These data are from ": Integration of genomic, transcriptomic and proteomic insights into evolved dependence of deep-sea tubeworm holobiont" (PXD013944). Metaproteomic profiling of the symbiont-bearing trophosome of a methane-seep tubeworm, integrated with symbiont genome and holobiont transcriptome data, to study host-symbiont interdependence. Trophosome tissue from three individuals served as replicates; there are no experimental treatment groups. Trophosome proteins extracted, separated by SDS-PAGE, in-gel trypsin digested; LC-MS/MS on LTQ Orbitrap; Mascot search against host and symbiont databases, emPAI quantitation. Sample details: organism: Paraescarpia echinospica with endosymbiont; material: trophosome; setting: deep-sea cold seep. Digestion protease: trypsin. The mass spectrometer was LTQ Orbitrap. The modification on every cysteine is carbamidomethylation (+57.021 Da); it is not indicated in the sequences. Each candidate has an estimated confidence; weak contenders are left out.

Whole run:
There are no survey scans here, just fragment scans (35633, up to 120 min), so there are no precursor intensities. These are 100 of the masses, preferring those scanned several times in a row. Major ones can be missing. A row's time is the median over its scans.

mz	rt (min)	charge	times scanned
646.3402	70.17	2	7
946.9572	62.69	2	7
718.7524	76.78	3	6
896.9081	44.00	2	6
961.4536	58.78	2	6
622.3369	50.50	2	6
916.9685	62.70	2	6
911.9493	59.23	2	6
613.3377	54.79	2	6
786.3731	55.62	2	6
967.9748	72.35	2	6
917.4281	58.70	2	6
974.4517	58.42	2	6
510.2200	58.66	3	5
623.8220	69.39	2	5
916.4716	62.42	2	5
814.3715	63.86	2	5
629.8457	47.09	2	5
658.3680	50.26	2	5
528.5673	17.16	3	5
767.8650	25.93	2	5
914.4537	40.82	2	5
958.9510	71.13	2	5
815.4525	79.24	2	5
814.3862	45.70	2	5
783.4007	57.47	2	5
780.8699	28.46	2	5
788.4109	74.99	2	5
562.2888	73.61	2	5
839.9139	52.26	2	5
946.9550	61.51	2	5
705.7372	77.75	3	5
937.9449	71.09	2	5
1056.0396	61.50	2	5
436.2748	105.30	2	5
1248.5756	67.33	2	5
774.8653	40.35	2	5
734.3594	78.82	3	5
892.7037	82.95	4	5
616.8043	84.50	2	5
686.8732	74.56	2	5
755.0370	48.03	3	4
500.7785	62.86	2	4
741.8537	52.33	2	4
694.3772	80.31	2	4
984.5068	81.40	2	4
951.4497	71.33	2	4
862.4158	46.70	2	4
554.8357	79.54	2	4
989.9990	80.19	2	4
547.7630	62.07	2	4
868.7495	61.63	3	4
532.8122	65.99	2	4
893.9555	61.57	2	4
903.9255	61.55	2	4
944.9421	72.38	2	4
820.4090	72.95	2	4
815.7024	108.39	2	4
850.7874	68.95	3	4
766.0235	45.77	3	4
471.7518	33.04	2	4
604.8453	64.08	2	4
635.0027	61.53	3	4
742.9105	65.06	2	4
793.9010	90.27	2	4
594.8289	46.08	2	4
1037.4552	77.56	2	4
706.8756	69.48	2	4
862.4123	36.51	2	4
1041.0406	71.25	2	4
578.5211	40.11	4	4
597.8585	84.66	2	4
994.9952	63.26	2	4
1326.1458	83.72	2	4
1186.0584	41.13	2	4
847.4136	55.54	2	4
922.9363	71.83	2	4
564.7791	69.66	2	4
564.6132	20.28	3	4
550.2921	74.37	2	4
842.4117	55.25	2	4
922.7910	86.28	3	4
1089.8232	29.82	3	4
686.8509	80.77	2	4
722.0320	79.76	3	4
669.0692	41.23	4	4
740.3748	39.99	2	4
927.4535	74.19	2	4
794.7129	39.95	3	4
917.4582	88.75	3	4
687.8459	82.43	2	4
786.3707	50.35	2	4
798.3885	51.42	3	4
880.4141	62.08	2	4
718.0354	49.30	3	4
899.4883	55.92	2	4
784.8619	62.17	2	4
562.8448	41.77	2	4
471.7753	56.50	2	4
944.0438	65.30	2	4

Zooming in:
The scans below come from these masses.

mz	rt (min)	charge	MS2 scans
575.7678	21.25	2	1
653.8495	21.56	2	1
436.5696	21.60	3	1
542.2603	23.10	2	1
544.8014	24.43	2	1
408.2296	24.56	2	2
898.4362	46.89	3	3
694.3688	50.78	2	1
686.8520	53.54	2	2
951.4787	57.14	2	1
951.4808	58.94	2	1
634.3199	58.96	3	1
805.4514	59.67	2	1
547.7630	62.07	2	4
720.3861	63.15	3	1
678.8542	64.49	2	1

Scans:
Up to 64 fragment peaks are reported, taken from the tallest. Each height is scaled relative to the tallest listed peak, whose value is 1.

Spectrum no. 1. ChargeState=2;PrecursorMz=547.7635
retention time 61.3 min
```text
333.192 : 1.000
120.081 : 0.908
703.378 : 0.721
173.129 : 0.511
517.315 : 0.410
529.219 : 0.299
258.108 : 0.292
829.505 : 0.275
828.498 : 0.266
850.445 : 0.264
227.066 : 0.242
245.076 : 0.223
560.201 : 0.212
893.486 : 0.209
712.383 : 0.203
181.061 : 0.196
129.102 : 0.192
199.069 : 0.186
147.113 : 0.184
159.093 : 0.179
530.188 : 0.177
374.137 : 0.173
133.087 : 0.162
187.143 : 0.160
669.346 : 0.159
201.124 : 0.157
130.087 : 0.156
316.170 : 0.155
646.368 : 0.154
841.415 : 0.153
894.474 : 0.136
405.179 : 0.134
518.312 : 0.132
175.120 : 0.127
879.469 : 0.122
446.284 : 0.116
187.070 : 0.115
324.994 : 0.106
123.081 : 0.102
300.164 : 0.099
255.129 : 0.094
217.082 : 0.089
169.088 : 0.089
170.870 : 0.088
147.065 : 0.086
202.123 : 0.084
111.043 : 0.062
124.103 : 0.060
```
Peak labels: {"147.113": "y1 +K", "333.192": "y2 +W", "446.284": "y3 +I", "517.315": "y4 +A", "703.378": "y6 +GE", "850.445": "y7 +F", "245.076": "b2 +ED", "129.102": "y1-H2O", "130.087": "y1-NH3", "316.170": "y2-NH3", "227.066": "b2-H2O", "374.137": "b3-H2O", "560.201": "b5-H2O", "217.082": "a2", "187.070": "int(GE)", "258.108": "int(GEA)", "405.179": "int(FGEA)", "120.081": "F immonium", "159.093": "W immonium"}
Top candidate: EDFGEAIWK
Confidence: 0.99
Competing matches: -

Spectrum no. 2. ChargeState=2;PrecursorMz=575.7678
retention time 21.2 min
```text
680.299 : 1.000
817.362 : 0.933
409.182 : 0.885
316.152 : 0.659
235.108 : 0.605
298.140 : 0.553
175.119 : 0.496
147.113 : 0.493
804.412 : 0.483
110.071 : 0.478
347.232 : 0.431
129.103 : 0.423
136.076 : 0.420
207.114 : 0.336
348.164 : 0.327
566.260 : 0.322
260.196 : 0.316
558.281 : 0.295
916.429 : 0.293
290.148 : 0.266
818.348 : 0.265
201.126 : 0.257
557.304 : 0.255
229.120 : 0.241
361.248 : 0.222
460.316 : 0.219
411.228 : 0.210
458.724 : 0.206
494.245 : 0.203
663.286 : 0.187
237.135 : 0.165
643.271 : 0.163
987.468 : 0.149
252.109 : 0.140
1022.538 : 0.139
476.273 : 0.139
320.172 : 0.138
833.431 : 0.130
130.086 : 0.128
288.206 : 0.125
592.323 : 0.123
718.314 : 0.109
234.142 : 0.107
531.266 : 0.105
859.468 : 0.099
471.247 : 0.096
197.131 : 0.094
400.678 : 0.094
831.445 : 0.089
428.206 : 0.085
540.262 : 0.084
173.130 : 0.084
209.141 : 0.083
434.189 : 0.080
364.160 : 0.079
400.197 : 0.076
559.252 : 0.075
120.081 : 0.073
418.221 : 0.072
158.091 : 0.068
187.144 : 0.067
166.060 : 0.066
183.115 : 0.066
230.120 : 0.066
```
Peak labels: {"175.119": "y1 +R", "290.148": "y2 +D", "566.260": "y4 +FE", "680.299": "y5 +N", "817.362": "y6 +H", "409.182": "y6++", "916.429": "y7 +V", "458.724": "y7++", "987.468": "y8 +A", "494.245": "y8++", "235.108": "b2 +YA", "158.091": "y1-NH3", "663.286": "y5-NH3", "207.114": "a2", "209.141": "int(VH-CO)", "237.135": "int(VH)", "252.109": "int(HN)", "110.071": "H immonium", "120.081": "F immonium", "136.076": "Y immonium"}
Top candidate: YAVHNFEDR
Confidence: 0.99
Competing matches: -

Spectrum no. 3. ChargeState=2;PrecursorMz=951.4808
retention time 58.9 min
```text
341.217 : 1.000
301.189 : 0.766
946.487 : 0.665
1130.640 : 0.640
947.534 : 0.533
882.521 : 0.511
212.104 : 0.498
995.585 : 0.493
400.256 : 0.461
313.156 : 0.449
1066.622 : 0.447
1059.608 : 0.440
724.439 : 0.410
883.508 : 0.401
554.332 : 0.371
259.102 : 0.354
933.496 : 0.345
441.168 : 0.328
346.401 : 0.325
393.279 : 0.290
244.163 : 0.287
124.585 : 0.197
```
Peak labels: {"244.163": "y2 +PK", "301.189": "y3 +G", "400.256": "y4 +V", "946.487": "y10", "1130.640": "y12 +AL", "554.332": "y6-CH4SO", "724.439": "y8-CH4SO", "995.585": "y11-CH4SO", "1066.622": "y12-CH4SO", "441.168": "b5-H2O", "259.102": "int(GNS)"}
Top candidate: EAGNSPNTALSAAVAM(ox)VGPK as its M+1 isotope
Confidence: 0.80
Competing matches: anything else (0.20)

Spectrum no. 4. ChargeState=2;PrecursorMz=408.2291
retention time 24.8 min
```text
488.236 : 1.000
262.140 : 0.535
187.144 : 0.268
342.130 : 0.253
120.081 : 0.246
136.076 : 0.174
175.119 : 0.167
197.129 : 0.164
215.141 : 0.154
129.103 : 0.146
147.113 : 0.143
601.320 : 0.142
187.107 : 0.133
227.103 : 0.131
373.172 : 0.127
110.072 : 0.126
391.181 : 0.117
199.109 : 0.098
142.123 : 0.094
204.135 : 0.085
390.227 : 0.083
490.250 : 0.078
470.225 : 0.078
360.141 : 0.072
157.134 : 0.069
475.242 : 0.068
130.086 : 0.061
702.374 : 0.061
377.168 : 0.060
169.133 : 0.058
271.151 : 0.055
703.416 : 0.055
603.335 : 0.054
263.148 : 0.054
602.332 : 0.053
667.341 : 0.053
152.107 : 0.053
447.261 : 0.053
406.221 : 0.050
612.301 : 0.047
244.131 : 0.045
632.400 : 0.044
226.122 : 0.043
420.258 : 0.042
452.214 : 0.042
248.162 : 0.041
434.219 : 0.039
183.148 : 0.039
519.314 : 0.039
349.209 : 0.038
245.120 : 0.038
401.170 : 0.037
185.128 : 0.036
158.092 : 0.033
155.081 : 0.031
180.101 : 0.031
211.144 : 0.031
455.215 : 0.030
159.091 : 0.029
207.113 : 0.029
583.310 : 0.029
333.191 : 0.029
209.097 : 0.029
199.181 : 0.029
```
Peak labels: {"147.113": "y1 +K", "262.140": "y2 +D", "391.181": "y3 +E", "488.236": "y4 +P", "601.320": "y5 +I", "702.374": "y6 +T", "215.141": "b2 +LT", "129.103": "y1-H2O", "130.086": "y1-NH3", "244.131": "y2-H2O", "373.172": "y3-H2O", "470.225": "y4-H2O", "583.310": "y5-H2O", "197.129": "b2-H2O", "187.144": "a2", "183.148": "int(IP-CO)", "199.109": "int(PE-CO)", "211.144": "int(IP)", "227.103": "int(PE)", "342.130": "int(PED)", "455.215": "int(IPED)"}
Top candidate: LTIPEDK
Confidence: 0.99
Competing matches: -

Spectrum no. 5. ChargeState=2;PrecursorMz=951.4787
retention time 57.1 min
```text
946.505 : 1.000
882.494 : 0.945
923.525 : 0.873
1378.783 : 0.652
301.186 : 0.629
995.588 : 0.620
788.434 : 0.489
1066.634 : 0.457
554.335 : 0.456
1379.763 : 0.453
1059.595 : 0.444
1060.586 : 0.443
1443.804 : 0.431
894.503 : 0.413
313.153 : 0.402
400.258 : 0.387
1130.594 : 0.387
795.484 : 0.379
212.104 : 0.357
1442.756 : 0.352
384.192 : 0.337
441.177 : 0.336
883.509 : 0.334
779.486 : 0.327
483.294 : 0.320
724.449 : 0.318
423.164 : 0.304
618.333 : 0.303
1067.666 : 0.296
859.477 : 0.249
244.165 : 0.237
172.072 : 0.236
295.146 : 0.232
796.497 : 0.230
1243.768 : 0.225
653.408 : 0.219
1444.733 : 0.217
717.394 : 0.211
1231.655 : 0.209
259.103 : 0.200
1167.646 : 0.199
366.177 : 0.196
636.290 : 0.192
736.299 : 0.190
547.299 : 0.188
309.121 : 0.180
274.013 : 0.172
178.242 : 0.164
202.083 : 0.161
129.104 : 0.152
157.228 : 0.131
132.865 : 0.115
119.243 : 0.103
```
Peak labels: {"244.165": "y2 +PK", "301.186": "y3 +G", "400.258": "y4 +V", "547.299": "y5 +M(ox)", "618.333": "y6 +A", "717.394": "y7 +V", "788.434": "y8 +A", "859.477": "y9 +A", "946.505": "y10 +S", "1059.595": "y11 +L", "1231.655": "y13 +TA", "1442.756": "y15 +PN", "129.104": "y1-H2O", "483.294": "y5-CH4SO", "554.335": "y6-CH4SO", "995.588": "y11-CH4SO", "1066.634": "y12-CH4SO", "441.177": "b5-H2O", "259.103": "int(GNS)", "313.153": "int(PNT)"}
Top candidate: EAGNSPNTALSAAVAM(ox)VGPK as its M+1 isotope
Confidence: 0.99
Competing matches: -

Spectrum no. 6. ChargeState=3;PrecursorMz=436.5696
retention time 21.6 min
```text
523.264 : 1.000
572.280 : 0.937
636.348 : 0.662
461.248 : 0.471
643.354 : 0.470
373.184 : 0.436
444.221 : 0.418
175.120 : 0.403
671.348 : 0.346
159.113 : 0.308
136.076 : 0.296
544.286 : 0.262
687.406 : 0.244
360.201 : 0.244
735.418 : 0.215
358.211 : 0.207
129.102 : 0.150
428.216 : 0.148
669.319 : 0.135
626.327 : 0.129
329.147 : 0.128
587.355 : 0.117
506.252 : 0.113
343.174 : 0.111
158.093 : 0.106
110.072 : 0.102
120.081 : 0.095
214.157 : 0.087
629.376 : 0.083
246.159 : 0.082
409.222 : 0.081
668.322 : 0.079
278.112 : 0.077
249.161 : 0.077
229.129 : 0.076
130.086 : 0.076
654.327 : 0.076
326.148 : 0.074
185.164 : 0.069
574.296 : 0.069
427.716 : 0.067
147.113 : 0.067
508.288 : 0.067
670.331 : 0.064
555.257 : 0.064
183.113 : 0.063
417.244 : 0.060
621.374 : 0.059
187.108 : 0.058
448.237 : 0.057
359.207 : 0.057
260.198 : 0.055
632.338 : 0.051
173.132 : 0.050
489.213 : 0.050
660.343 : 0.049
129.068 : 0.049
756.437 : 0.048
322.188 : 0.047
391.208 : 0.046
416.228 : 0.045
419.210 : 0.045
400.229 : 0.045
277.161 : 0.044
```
Peak labels: {"175.120": "y1 +R", "246.159": "y2 +A", "360.201": "y3 +N", "523.264": "y4 +Y", "636.348": "y5 +L", "735.418": "y6 +V", "373.184": "b3 +RTD", "444.221": "b4 +A", "572.280": "b5 +Q", "671.348": "b6 +V", "158.093": "y1-NH3", "229.129": "y2-NH3", "343.174": "y3-NH3", "555.257": "b5-NH3", "654.327": "b6-NH3", "416.228": "a4", "544.286": "a5", "643.354": "a6", "278.112": "int(YN)", "136.076": "Y immonium"}
Top candidate: RTDAQVLYNAR as its M+1 isotope
Confidence: 0.99
Competing matches: -

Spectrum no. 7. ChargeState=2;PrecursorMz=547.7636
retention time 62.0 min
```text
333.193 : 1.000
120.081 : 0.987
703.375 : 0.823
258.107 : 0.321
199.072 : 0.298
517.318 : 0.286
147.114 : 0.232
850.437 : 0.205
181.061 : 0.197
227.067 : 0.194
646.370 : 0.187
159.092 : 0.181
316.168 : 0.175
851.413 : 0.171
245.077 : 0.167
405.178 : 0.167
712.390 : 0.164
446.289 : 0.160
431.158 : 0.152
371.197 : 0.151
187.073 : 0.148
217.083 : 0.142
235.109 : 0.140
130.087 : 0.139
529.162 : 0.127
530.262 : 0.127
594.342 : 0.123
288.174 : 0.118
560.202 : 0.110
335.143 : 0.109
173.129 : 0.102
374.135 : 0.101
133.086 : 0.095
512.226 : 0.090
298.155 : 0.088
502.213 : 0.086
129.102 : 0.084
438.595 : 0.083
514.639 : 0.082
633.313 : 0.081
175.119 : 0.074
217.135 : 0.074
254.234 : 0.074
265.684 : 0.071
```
The same precursor as scan 1. Recurring here: that scan's b2, y1, y2, y4, y6 and y7.
Peak labels: {"147.114": "y1 +K", "333.193": "y2 +W", "517.318": "y4 +AI", "703.375": "y6 +GE", "850.437": "y7 +F", "245.077": "b2 +ED", "129.102": "y1-H2O", "130.087": "y1-NH3", "316.168": "y2-NH3", "227.067": "b2-H2O", "374.135": "b3-H2O", "431.158": "b4-H2O", "560.202": "b5-H2O", "217.083": "a2", "187.073": "int(GE)", "258.107": "int(GEA)", "405.178": "int(FGEA)", "120.081": "F immonium", "159.092": "W immonium"}
Top candidate: EDFGEAIWK
Confidence: 0.98
Competing matches: -

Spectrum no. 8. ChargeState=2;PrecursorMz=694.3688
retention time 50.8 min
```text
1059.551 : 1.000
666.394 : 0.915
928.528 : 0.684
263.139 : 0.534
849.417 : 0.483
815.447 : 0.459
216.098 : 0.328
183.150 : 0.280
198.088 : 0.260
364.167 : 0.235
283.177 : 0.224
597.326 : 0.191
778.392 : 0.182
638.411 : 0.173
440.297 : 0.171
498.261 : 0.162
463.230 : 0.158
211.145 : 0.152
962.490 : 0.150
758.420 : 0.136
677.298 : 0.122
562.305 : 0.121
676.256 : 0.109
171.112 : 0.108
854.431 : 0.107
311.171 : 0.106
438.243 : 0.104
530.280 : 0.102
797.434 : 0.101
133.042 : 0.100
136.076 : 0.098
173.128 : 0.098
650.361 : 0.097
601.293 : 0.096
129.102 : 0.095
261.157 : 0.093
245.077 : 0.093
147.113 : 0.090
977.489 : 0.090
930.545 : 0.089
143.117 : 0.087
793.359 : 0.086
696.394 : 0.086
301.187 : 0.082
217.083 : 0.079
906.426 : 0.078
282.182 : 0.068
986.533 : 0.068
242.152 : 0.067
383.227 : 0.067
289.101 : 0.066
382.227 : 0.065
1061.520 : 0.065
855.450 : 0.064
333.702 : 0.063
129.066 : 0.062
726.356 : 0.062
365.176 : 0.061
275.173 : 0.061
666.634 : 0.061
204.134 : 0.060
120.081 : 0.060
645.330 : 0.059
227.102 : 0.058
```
Peak labels: {"147.113": "y1 +K", "204.134": "y2 +G", "364.167": "y3 +C", "463.230": "y4 +V", "562.305": "y5 +V", "778.392": "y7 +TD", "849.417": "y8 +A", "962.490": "y9 +I", "1059.551": "y10 +P", "530.280": "y10++", "129.066": "b2 +GA", "216.098": "b3 +S", "129.102": "y1-H2O", "198.088": "b3-H2O", "311.171": "b4-H2O", "282.182": "int(PIA)", "383.227": "int(PIAT)", "597.326": "int(PIATDV)", "133.042": "C(cam) immonium"}
Top candidate: GASIPIATDVVCGK
Confidence: 0.99
Competing matches: -

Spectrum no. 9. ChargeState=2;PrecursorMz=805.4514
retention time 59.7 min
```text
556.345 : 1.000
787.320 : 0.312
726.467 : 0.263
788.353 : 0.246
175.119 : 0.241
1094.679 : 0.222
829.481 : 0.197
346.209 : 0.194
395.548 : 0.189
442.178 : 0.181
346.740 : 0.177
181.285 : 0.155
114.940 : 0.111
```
Peak labels: {"346.209": "y3 +AQK", "556.345": "y5 +PI", "1094.679": "y11"}
Top candidate: ISAGDAGPLTGIPIAQK as its M+1 isotope
Confidence: 0.60
Competing matches: anything else (0.40)

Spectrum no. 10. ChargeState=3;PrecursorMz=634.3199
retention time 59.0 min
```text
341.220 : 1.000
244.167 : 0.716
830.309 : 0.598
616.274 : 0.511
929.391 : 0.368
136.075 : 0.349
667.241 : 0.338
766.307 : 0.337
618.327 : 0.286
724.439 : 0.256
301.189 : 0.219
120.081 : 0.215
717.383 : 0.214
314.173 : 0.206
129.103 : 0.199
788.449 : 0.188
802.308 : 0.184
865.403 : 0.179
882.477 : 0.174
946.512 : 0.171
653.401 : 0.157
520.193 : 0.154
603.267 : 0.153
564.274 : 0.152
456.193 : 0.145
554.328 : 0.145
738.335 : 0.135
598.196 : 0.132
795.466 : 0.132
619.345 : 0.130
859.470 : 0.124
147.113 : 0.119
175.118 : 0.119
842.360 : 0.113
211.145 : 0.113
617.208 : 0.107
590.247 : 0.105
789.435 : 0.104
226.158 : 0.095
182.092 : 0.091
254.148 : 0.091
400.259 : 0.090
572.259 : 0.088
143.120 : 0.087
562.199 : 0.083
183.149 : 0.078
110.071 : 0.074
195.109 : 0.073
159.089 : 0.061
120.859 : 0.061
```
Peak labels: {"147.113": "y1 +K", "244.167": "y2 +P", "301.189": "y3 +G", "400.259": "y4 +V", "618.327": "y6 +AM(ox)", "717.383": "y7 +V", "859.470": "y9 +AA", "946.512": "y10 +S", "842.360": "b9", "129.103": "y1-H2O", "554.328": "y6-CH4SO", "653.401": "y7-CH4SO", "724.439": "y8-CH4SO", "795.466": "y9-CH4SO", "254.148": "int(VGP)"}
Top candidate: EAGNSPNTALSAAVAM(ox)VGPK
Confidence: 0.90
Competing matches: -

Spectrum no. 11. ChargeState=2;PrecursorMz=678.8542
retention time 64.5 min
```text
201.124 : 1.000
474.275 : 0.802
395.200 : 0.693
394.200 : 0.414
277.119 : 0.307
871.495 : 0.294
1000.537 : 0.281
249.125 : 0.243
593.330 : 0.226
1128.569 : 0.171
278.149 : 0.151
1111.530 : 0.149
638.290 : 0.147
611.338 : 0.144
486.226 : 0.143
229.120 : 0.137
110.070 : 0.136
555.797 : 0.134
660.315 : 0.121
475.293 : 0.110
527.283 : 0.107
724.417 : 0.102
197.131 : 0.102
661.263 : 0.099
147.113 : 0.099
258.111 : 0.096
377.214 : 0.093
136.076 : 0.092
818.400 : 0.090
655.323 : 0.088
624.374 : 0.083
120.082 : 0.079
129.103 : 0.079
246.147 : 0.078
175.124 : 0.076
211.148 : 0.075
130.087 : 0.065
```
Peak labels: {"147.113": "y1 +K", "278.149": "y2 +M", "377.214": "y3 +V", "474.275": "y4 +P", "611.338": "y5 +H", "724.417": "y6 +L", "871.495": "y7 +F", "1000.537": "y8 +E", "1128.569": "y9 +Q", "229.120": "b2 +DI", "486.226": "b4 +QE", "129.103": "y1-H2O", "130.087": "y1-NH3", "555.797": "y9-H2O++", "201.124": "a2", "197.131": "int(PV)", "249.125": "int(EF-CO)", "258.111": "int(QE)", "277.119": "int(EF)", "110.070": "H immonium", "120.082": "F immonium"}
Top candidate: DIQEFLHPVMK
Confidence: 0.99
Competing matches: -

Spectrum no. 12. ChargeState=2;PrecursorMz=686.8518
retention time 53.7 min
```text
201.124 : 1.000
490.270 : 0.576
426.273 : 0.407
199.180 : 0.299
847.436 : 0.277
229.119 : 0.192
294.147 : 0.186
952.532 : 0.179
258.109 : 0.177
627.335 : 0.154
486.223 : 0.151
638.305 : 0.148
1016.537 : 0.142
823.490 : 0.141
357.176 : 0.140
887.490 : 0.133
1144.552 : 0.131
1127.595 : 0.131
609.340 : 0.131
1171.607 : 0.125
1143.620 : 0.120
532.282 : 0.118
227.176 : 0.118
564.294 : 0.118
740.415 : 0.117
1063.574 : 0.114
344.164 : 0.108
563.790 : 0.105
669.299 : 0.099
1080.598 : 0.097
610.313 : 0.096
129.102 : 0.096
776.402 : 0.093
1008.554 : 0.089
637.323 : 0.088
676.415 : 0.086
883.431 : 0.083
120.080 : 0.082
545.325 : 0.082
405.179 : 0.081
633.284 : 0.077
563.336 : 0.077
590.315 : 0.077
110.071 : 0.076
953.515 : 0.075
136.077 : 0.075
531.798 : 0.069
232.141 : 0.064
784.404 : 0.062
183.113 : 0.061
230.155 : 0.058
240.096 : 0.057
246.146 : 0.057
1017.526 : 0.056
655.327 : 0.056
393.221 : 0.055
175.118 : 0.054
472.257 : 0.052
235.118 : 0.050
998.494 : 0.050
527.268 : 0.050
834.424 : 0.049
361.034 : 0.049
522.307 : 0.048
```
Relative to scan 11, this peptide measures about 16.00 Da heavier. Recurring here: scan 11's b2 and b4. Moved by the same mass: scan 11's y2 to 294.147, y4 to 490.270, y5 to 627.335, y6 to 740.415, y7 to 887.490.
Peak labels: {"294.147": "y2 +M(ox)K", "393.221": "y3 +V", "490.270": "y4 +P", "627.335": "y5 +H", "740.415": "y6 +L", "887.490": "y7 +F", "1016.537": "y8 +E", "229.119": "b2 +DI", "357.176": "b3 +Q", "486.223": "b4 +E", "633.284": "b5 +F", "883.431": "b7 +LH", "129.102": "y1-H2O", "426.273": "y4-CH4SO", "472.257": "y4-H2O", "610.313": "y5-NH3", "676.415": "y6-CH4SO", "823.490": "y7-CH4SO", "952.532": "y8-CH4SO", "998.494": "y8-H2O", "563.790": "y9-H2O++", "201.124": "a2", "235.118": "int(HP)", "240.096": "int(QE-H2O)", "258.109": "int(QE)", "344.164": "int(PVM(ox))", "405.179": "int(QEF)", "110.071": "H immonium", "120.080": "F immonium", "564.294": "y9-H2O++ iso1"}
Top candidate: DIQEFLHPVM(ox)K
Confidence: 0.99
Competing matches: -

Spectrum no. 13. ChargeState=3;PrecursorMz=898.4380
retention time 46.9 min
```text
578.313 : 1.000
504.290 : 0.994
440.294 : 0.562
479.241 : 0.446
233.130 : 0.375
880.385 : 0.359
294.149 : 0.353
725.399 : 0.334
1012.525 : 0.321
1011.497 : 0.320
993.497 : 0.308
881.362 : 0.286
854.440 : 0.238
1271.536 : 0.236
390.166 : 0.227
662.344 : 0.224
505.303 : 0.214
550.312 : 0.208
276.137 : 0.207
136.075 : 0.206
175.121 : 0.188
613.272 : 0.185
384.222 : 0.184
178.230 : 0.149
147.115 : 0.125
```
Peak labels: {"147.115": "y1 +K", "294.149": "y2 +M(ox)", "504.290": "y4 +PL", "662.344": "y6 +SA", "479.241": "b5", "578.313": "b6 +V", "1011.497": "b10", "440.294": "y4-CH4SO", "993.497": "b10-H2O", "550.312": "a6", "276.137": "int(FQ)", "136.075": "Y immonium"}
Top candidate: HGVNAVFQGTPYESNSDVQSAPLM(ox)K as its M+1 isotope
Confidence: 0.85
Competing matches: anything else (0.15)

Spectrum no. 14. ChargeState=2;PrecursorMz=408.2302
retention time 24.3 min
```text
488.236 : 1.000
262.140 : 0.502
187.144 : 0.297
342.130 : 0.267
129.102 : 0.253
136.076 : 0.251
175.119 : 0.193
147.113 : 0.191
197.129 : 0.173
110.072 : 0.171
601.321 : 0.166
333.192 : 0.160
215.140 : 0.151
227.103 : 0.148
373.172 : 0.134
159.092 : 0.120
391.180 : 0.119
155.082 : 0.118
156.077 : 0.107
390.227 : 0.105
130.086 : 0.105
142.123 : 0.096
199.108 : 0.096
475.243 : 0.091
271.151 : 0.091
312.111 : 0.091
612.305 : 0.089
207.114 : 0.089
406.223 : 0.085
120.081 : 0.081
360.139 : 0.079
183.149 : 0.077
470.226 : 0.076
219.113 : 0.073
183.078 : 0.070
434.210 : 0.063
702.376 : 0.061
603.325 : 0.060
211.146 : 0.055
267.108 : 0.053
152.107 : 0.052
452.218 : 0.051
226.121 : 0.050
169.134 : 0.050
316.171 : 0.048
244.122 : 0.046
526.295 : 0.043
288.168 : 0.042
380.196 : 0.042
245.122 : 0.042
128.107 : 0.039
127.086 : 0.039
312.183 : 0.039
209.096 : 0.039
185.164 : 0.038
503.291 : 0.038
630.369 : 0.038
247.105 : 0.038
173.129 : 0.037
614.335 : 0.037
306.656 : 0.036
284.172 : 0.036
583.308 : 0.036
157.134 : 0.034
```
Same precursor as scan 4 and at about the same time. Shared peaks include that scan's b2, y1, y2, y3, y4 and y5.
Peak labels: {"147.113": "y1 +K", "262.140": "y2 +D", "391.180": "y3 +E", "488.236": "y4 +P", "601.321": "y5 +I", "215.140": "b2 +LT", "129.102": "y1-H2O", "130.086": "y1-NH3", "373.172": "y3-H2O", "470.226": "y4-H2O", "583.308": "y5-H2O", "197.129": "b2-H2O", "187.144": "a2", "183.149": "int(IP-CO)", "199.108": "int(PE-CO)", "211.146": "int(IP)", "227.103": "int(PE)", "342.130": "int(PED)"}
Top candidate: LTIPEDK
Confidence: 0.99
Competing matches: -

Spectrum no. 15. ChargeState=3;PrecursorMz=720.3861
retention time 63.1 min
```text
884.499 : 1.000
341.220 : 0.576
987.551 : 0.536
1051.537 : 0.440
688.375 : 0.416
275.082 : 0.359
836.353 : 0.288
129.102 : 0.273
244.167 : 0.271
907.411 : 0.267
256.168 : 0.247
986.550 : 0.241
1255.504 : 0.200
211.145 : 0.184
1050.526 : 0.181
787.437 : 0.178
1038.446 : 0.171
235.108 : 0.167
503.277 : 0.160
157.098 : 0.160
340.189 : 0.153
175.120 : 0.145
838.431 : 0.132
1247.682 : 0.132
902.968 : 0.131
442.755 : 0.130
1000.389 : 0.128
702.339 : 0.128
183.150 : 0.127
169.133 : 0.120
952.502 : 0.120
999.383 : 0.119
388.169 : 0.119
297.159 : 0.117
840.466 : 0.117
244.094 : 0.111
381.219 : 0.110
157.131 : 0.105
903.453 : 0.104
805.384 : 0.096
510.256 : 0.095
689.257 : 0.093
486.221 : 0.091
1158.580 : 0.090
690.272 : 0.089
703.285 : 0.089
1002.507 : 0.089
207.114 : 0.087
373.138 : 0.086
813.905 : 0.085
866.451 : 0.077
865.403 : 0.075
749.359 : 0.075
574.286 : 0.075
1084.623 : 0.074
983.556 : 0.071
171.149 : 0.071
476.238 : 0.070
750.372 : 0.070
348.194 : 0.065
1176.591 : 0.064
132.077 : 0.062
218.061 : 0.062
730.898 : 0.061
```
Peak labels: {"175.120": "y1 +R", "688.375": "y7", "787.437": "y8 +V", "884.499": "y9 +P", "442.755": "y9++", "983.556": "y10 +V", "1084.623": "y11 +T", "157.098": "b2 +GV", "129.102": "a2"}
Top candidate: GVM(ox)VESTGSPITVPVGQGTLGR as its M+1 isotope
Confidence: 0.85
Competing matches: anything else (0.15)

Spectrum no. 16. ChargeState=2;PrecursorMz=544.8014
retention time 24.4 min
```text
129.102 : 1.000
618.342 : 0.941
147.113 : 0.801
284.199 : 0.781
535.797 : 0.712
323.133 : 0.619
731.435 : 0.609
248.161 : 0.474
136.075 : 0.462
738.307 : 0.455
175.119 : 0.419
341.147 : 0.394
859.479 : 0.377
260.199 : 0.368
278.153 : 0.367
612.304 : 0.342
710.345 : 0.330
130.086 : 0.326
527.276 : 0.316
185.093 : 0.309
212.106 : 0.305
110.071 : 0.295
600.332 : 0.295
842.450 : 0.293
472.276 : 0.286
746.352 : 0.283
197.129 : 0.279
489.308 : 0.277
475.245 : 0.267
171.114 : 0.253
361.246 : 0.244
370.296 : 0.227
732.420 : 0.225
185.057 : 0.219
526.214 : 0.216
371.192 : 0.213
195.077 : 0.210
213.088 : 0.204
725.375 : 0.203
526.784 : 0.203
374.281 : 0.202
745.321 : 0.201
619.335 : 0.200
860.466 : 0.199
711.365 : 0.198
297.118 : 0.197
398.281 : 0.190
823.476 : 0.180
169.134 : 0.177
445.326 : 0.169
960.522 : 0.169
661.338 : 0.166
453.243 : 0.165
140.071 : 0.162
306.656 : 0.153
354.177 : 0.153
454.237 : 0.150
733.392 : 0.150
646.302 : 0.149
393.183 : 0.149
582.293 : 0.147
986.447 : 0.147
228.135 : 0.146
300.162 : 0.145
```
Peak labels: {"147.113": "y1 +K", "248.161": "y2 +T", "361.246": "y3 +L", "489.308": "y4 +Q", "618.342": "y5 +E", "731.435": "y6 +I", "859.479": "y7 +Q", "960.522": "y8 +T", "129.102": "y1-H2O", "130.086": "y1-NH3", "472.276": "y4-NH3", "600.332": "y5-H2O", "842.450": "y7-NH3", "212.106": "b2-H2O", "213.088": "b2-NH3", "341.147": "b3-NH3", "453.243": "b4-H2O", "454.237": "b4-NH3", "582.293": "b5-H2O", "710.345": "b6-H2O", "535.797": "precursor-H2O++", "371.192": "int(QIE)"}
Top candidate: QTQIEQLTK
Confidence: 0.99
Competing matches: -

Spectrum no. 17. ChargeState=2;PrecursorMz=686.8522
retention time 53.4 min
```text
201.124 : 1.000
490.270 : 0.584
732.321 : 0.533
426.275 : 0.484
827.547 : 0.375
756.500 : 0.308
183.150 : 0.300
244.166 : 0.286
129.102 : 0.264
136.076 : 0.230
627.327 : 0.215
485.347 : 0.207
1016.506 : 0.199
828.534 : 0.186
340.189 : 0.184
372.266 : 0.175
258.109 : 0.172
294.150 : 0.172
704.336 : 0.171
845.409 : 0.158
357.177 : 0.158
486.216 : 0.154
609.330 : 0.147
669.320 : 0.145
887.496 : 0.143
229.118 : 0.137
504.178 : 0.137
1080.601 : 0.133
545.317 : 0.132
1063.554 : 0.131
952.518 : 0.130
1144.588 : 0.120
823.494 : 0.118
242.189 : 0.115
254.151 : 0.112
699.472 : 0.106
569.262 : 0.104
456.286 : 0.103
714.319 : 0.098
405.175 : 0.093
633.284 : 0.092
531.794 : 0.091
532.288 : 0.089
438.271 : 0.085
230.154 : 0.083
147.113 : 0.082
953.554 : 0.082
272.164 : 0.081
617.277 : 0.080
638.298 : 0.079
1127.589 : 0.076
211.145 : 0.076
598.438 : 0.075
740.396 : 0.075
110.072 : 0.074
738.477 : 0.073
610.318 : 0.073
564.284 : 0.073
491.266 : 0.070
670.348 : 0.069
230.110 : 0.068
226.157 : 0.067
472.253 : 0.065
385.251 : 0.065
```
The same precursor as scan 12 and at about the same time. The peaks in common include that scan's b2, b3, b4, b5, y2, y4, y5 and y7.
Peak labels: {"147.113": "y1 +K", "294.150": "y2 +M(ox)", "490.270": "y4 +PV", "627.327": "y5 +H", "887.496": "y7 +FL", "1016.506": "y8 +E", "1144.588": "y9 +Q", "229.118": "b2 +DI", "357.177": "b3 +Q", "486.216": "b4 +E", "633.284": "b5 +F", "129.102": "y1-H2O", "426.275": "y4-CH4SO", "564.284": "y9-NH3++", "201.124": "a2", "405.175": "int(QEF)", "110.072": "H immonium"}
Top candidate: DIQEFLHPVM(ox)K
Confidence: 0.99
Competing matches: -

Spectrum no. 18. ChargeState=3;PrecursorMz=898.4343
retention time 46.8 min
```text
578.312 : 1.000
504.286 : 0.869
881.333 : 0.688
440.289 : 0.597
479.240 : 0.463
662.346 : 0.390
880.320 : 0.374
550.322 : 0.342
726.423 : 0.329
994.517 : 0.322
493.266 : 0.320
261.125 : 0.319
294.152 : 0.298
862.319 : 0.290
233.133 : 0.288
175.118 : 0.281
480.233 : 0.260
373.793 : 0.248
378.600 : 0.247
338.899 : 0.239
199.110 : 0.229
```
Peak labels: {"504.286": "y4", "662.346": "y6 +SA", "294.152": "b3 +HGV", "479.240": "b5 +NA", "578.312": "b6 +V", "440.289": "y4-CH4SO"}
Top candidate: HGVNAVFQGTPYESNSDVQSAPLM(ox)K as its M+1 isotope
Confidence: 0.60
Competing matches: anything else (0.40)

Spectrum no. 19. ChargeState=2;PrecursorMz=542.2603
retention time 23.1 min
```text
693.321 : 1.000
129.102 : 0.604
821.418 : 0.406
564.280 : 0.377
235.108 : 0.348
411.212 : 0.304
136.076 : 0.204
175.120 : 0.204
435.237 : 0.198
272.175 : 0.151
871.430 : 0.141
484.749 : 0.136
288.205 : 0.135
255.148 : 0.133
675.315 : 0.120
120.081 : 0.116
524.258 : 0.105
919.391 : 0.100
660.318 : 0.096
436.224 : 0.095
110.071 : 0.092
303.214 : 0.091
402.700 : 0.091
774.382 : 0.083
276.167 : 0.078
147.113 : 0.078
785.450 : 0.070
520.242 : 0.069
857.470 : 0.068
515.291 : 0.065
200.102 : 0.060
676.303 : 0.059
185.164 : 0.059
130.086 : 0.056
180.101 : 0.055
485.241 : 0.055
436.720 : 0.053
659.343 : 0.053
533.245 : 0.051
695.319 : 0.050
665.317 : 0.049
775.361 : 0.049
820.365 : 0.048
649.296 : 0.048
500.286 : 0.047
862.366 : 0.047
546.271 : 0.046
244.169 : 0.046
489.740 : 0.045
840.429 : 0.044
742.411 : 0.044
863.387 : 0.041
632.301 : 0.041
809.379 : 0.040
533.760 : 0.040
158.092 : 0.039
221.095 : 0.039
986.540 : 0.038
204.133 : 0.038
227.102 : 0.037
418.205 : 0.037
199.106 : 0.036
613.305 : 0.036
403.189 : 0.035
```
Peak labels: {"175.120": "y1 +R", "272.175": "y2 +P", "435.237": "y3 +Y", "564.280": "y4 +E", "693.321": "y5 +E", "821.418": "y6 +K", "411.212": "y6++", "484.749": "y7++ +F", "520.242": "b4", "158.092": "y1-NH3", "255.148": "y2-NH3", "418.205": "y3-NH3", "546.271": "y4-H2O", "675.315": "y5-H2O", "676.303": "y5-NH3", "402.700": "y6-NH3++", "235.108": "a2", "120.081": "F immonium", "136.076": "Y immonium"}
Top candidate: DFKEEYPR
Confidence: 0.99
Competing matches: -

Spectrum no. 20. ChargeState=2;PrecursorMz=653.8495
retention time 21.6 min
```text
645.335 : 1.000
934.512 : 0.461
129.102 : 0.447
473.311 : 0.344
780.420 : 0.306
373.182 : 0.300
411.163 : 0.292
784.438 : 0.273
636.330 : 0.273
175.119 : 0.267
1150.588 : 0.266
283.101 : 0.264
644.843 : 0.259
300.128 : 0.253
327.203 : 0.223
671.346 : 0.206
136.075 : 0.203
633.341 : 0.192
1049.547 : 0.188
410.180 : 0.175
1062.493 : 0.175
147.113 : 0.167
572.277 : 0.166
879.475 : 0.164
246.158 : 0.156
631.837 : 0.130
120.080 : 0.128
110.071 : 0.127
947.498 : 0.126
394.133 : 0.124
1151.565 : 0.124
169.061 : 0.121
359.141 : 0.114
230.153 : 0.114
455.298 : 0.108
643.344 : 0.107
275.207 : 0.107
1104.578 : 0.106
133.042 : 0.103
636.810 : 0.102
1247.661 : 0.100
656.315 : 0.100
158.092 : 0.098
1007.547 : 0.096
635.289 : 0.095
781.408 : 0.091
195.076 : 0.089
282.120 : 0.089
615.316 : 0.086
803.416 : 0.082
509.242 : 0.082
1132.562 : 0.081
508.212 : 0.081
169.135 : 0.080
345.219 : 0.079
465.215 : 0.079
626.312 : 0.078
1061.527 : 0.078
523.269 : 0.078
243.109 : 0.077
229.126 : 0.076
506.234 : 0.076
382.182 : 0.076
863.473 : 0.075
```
Peak labels: {"175.119": "y1 +R", "246.158": "y2 +A", "523.269": "y4 +YN", "863.473": "y7 +QVL", "934.512": "y8 +A", "1049.547": "y9 +D", "1150.588": "y10 +T", "373.182": "b3 +RTD", "572.277": "b5 +AQ", "671.346": "b6 +V", "784.438": "b7 +L", "947.498": "b8 +Y", "1061.527": "b9 +N", "1132.562": "b10 +A", "158.092": "y1-NH3", "229.126": "y2-NH3", "506.234": "y4-NH3", "1104.578": "a10", "644.843": "precursor-H2O++", "645.335": "precursor-NH3++", "136.075": "Y immonium"}
Top candidate: RTDAQVLYNAR
Confidence: 0.99
Competing matches: -

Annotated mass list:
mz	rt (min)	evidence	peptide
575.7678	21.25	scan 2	YAVHNFEDR
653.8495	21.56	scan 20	RTDAQVLYNAR
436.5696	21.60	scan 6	RTDAQVLYNAR as its M+1 isotope
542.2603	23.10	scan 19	DFKEEYPR
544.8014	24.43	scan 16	QTQIEQLTK
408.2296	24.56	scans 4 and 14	LTIPEDK
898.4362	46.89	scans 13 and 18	HGVNAVFQGTPYESNSDVQSAPLM(ox)K as its M+1 isotope
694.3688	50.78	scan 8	GASIPIATDVVCGK
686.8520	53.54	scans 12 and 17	DIQEFLHPVM(ox)K
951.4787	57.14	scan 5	EAGNSPNTALSAAVAM(ox)VGPK as its M+1 isotope
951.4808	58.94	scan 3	EAGNSPNTALSAAVAM(ox)VGPK as its M+1 isotope (uncertain)
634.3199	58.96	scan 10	EAGNSPNTALSAAVAM(ox)VGPK
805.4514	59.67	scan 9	ISAGDAGPLTGIPIAQK as its M+1 isotope (uncertain)
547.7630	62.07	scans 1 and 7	EDFGEAIWK
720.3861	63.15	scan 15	GVM(ox)VESTGSPITVPVGQGTLGR as its M+1 isotope
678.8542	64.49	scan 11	DIQEFLHPVMK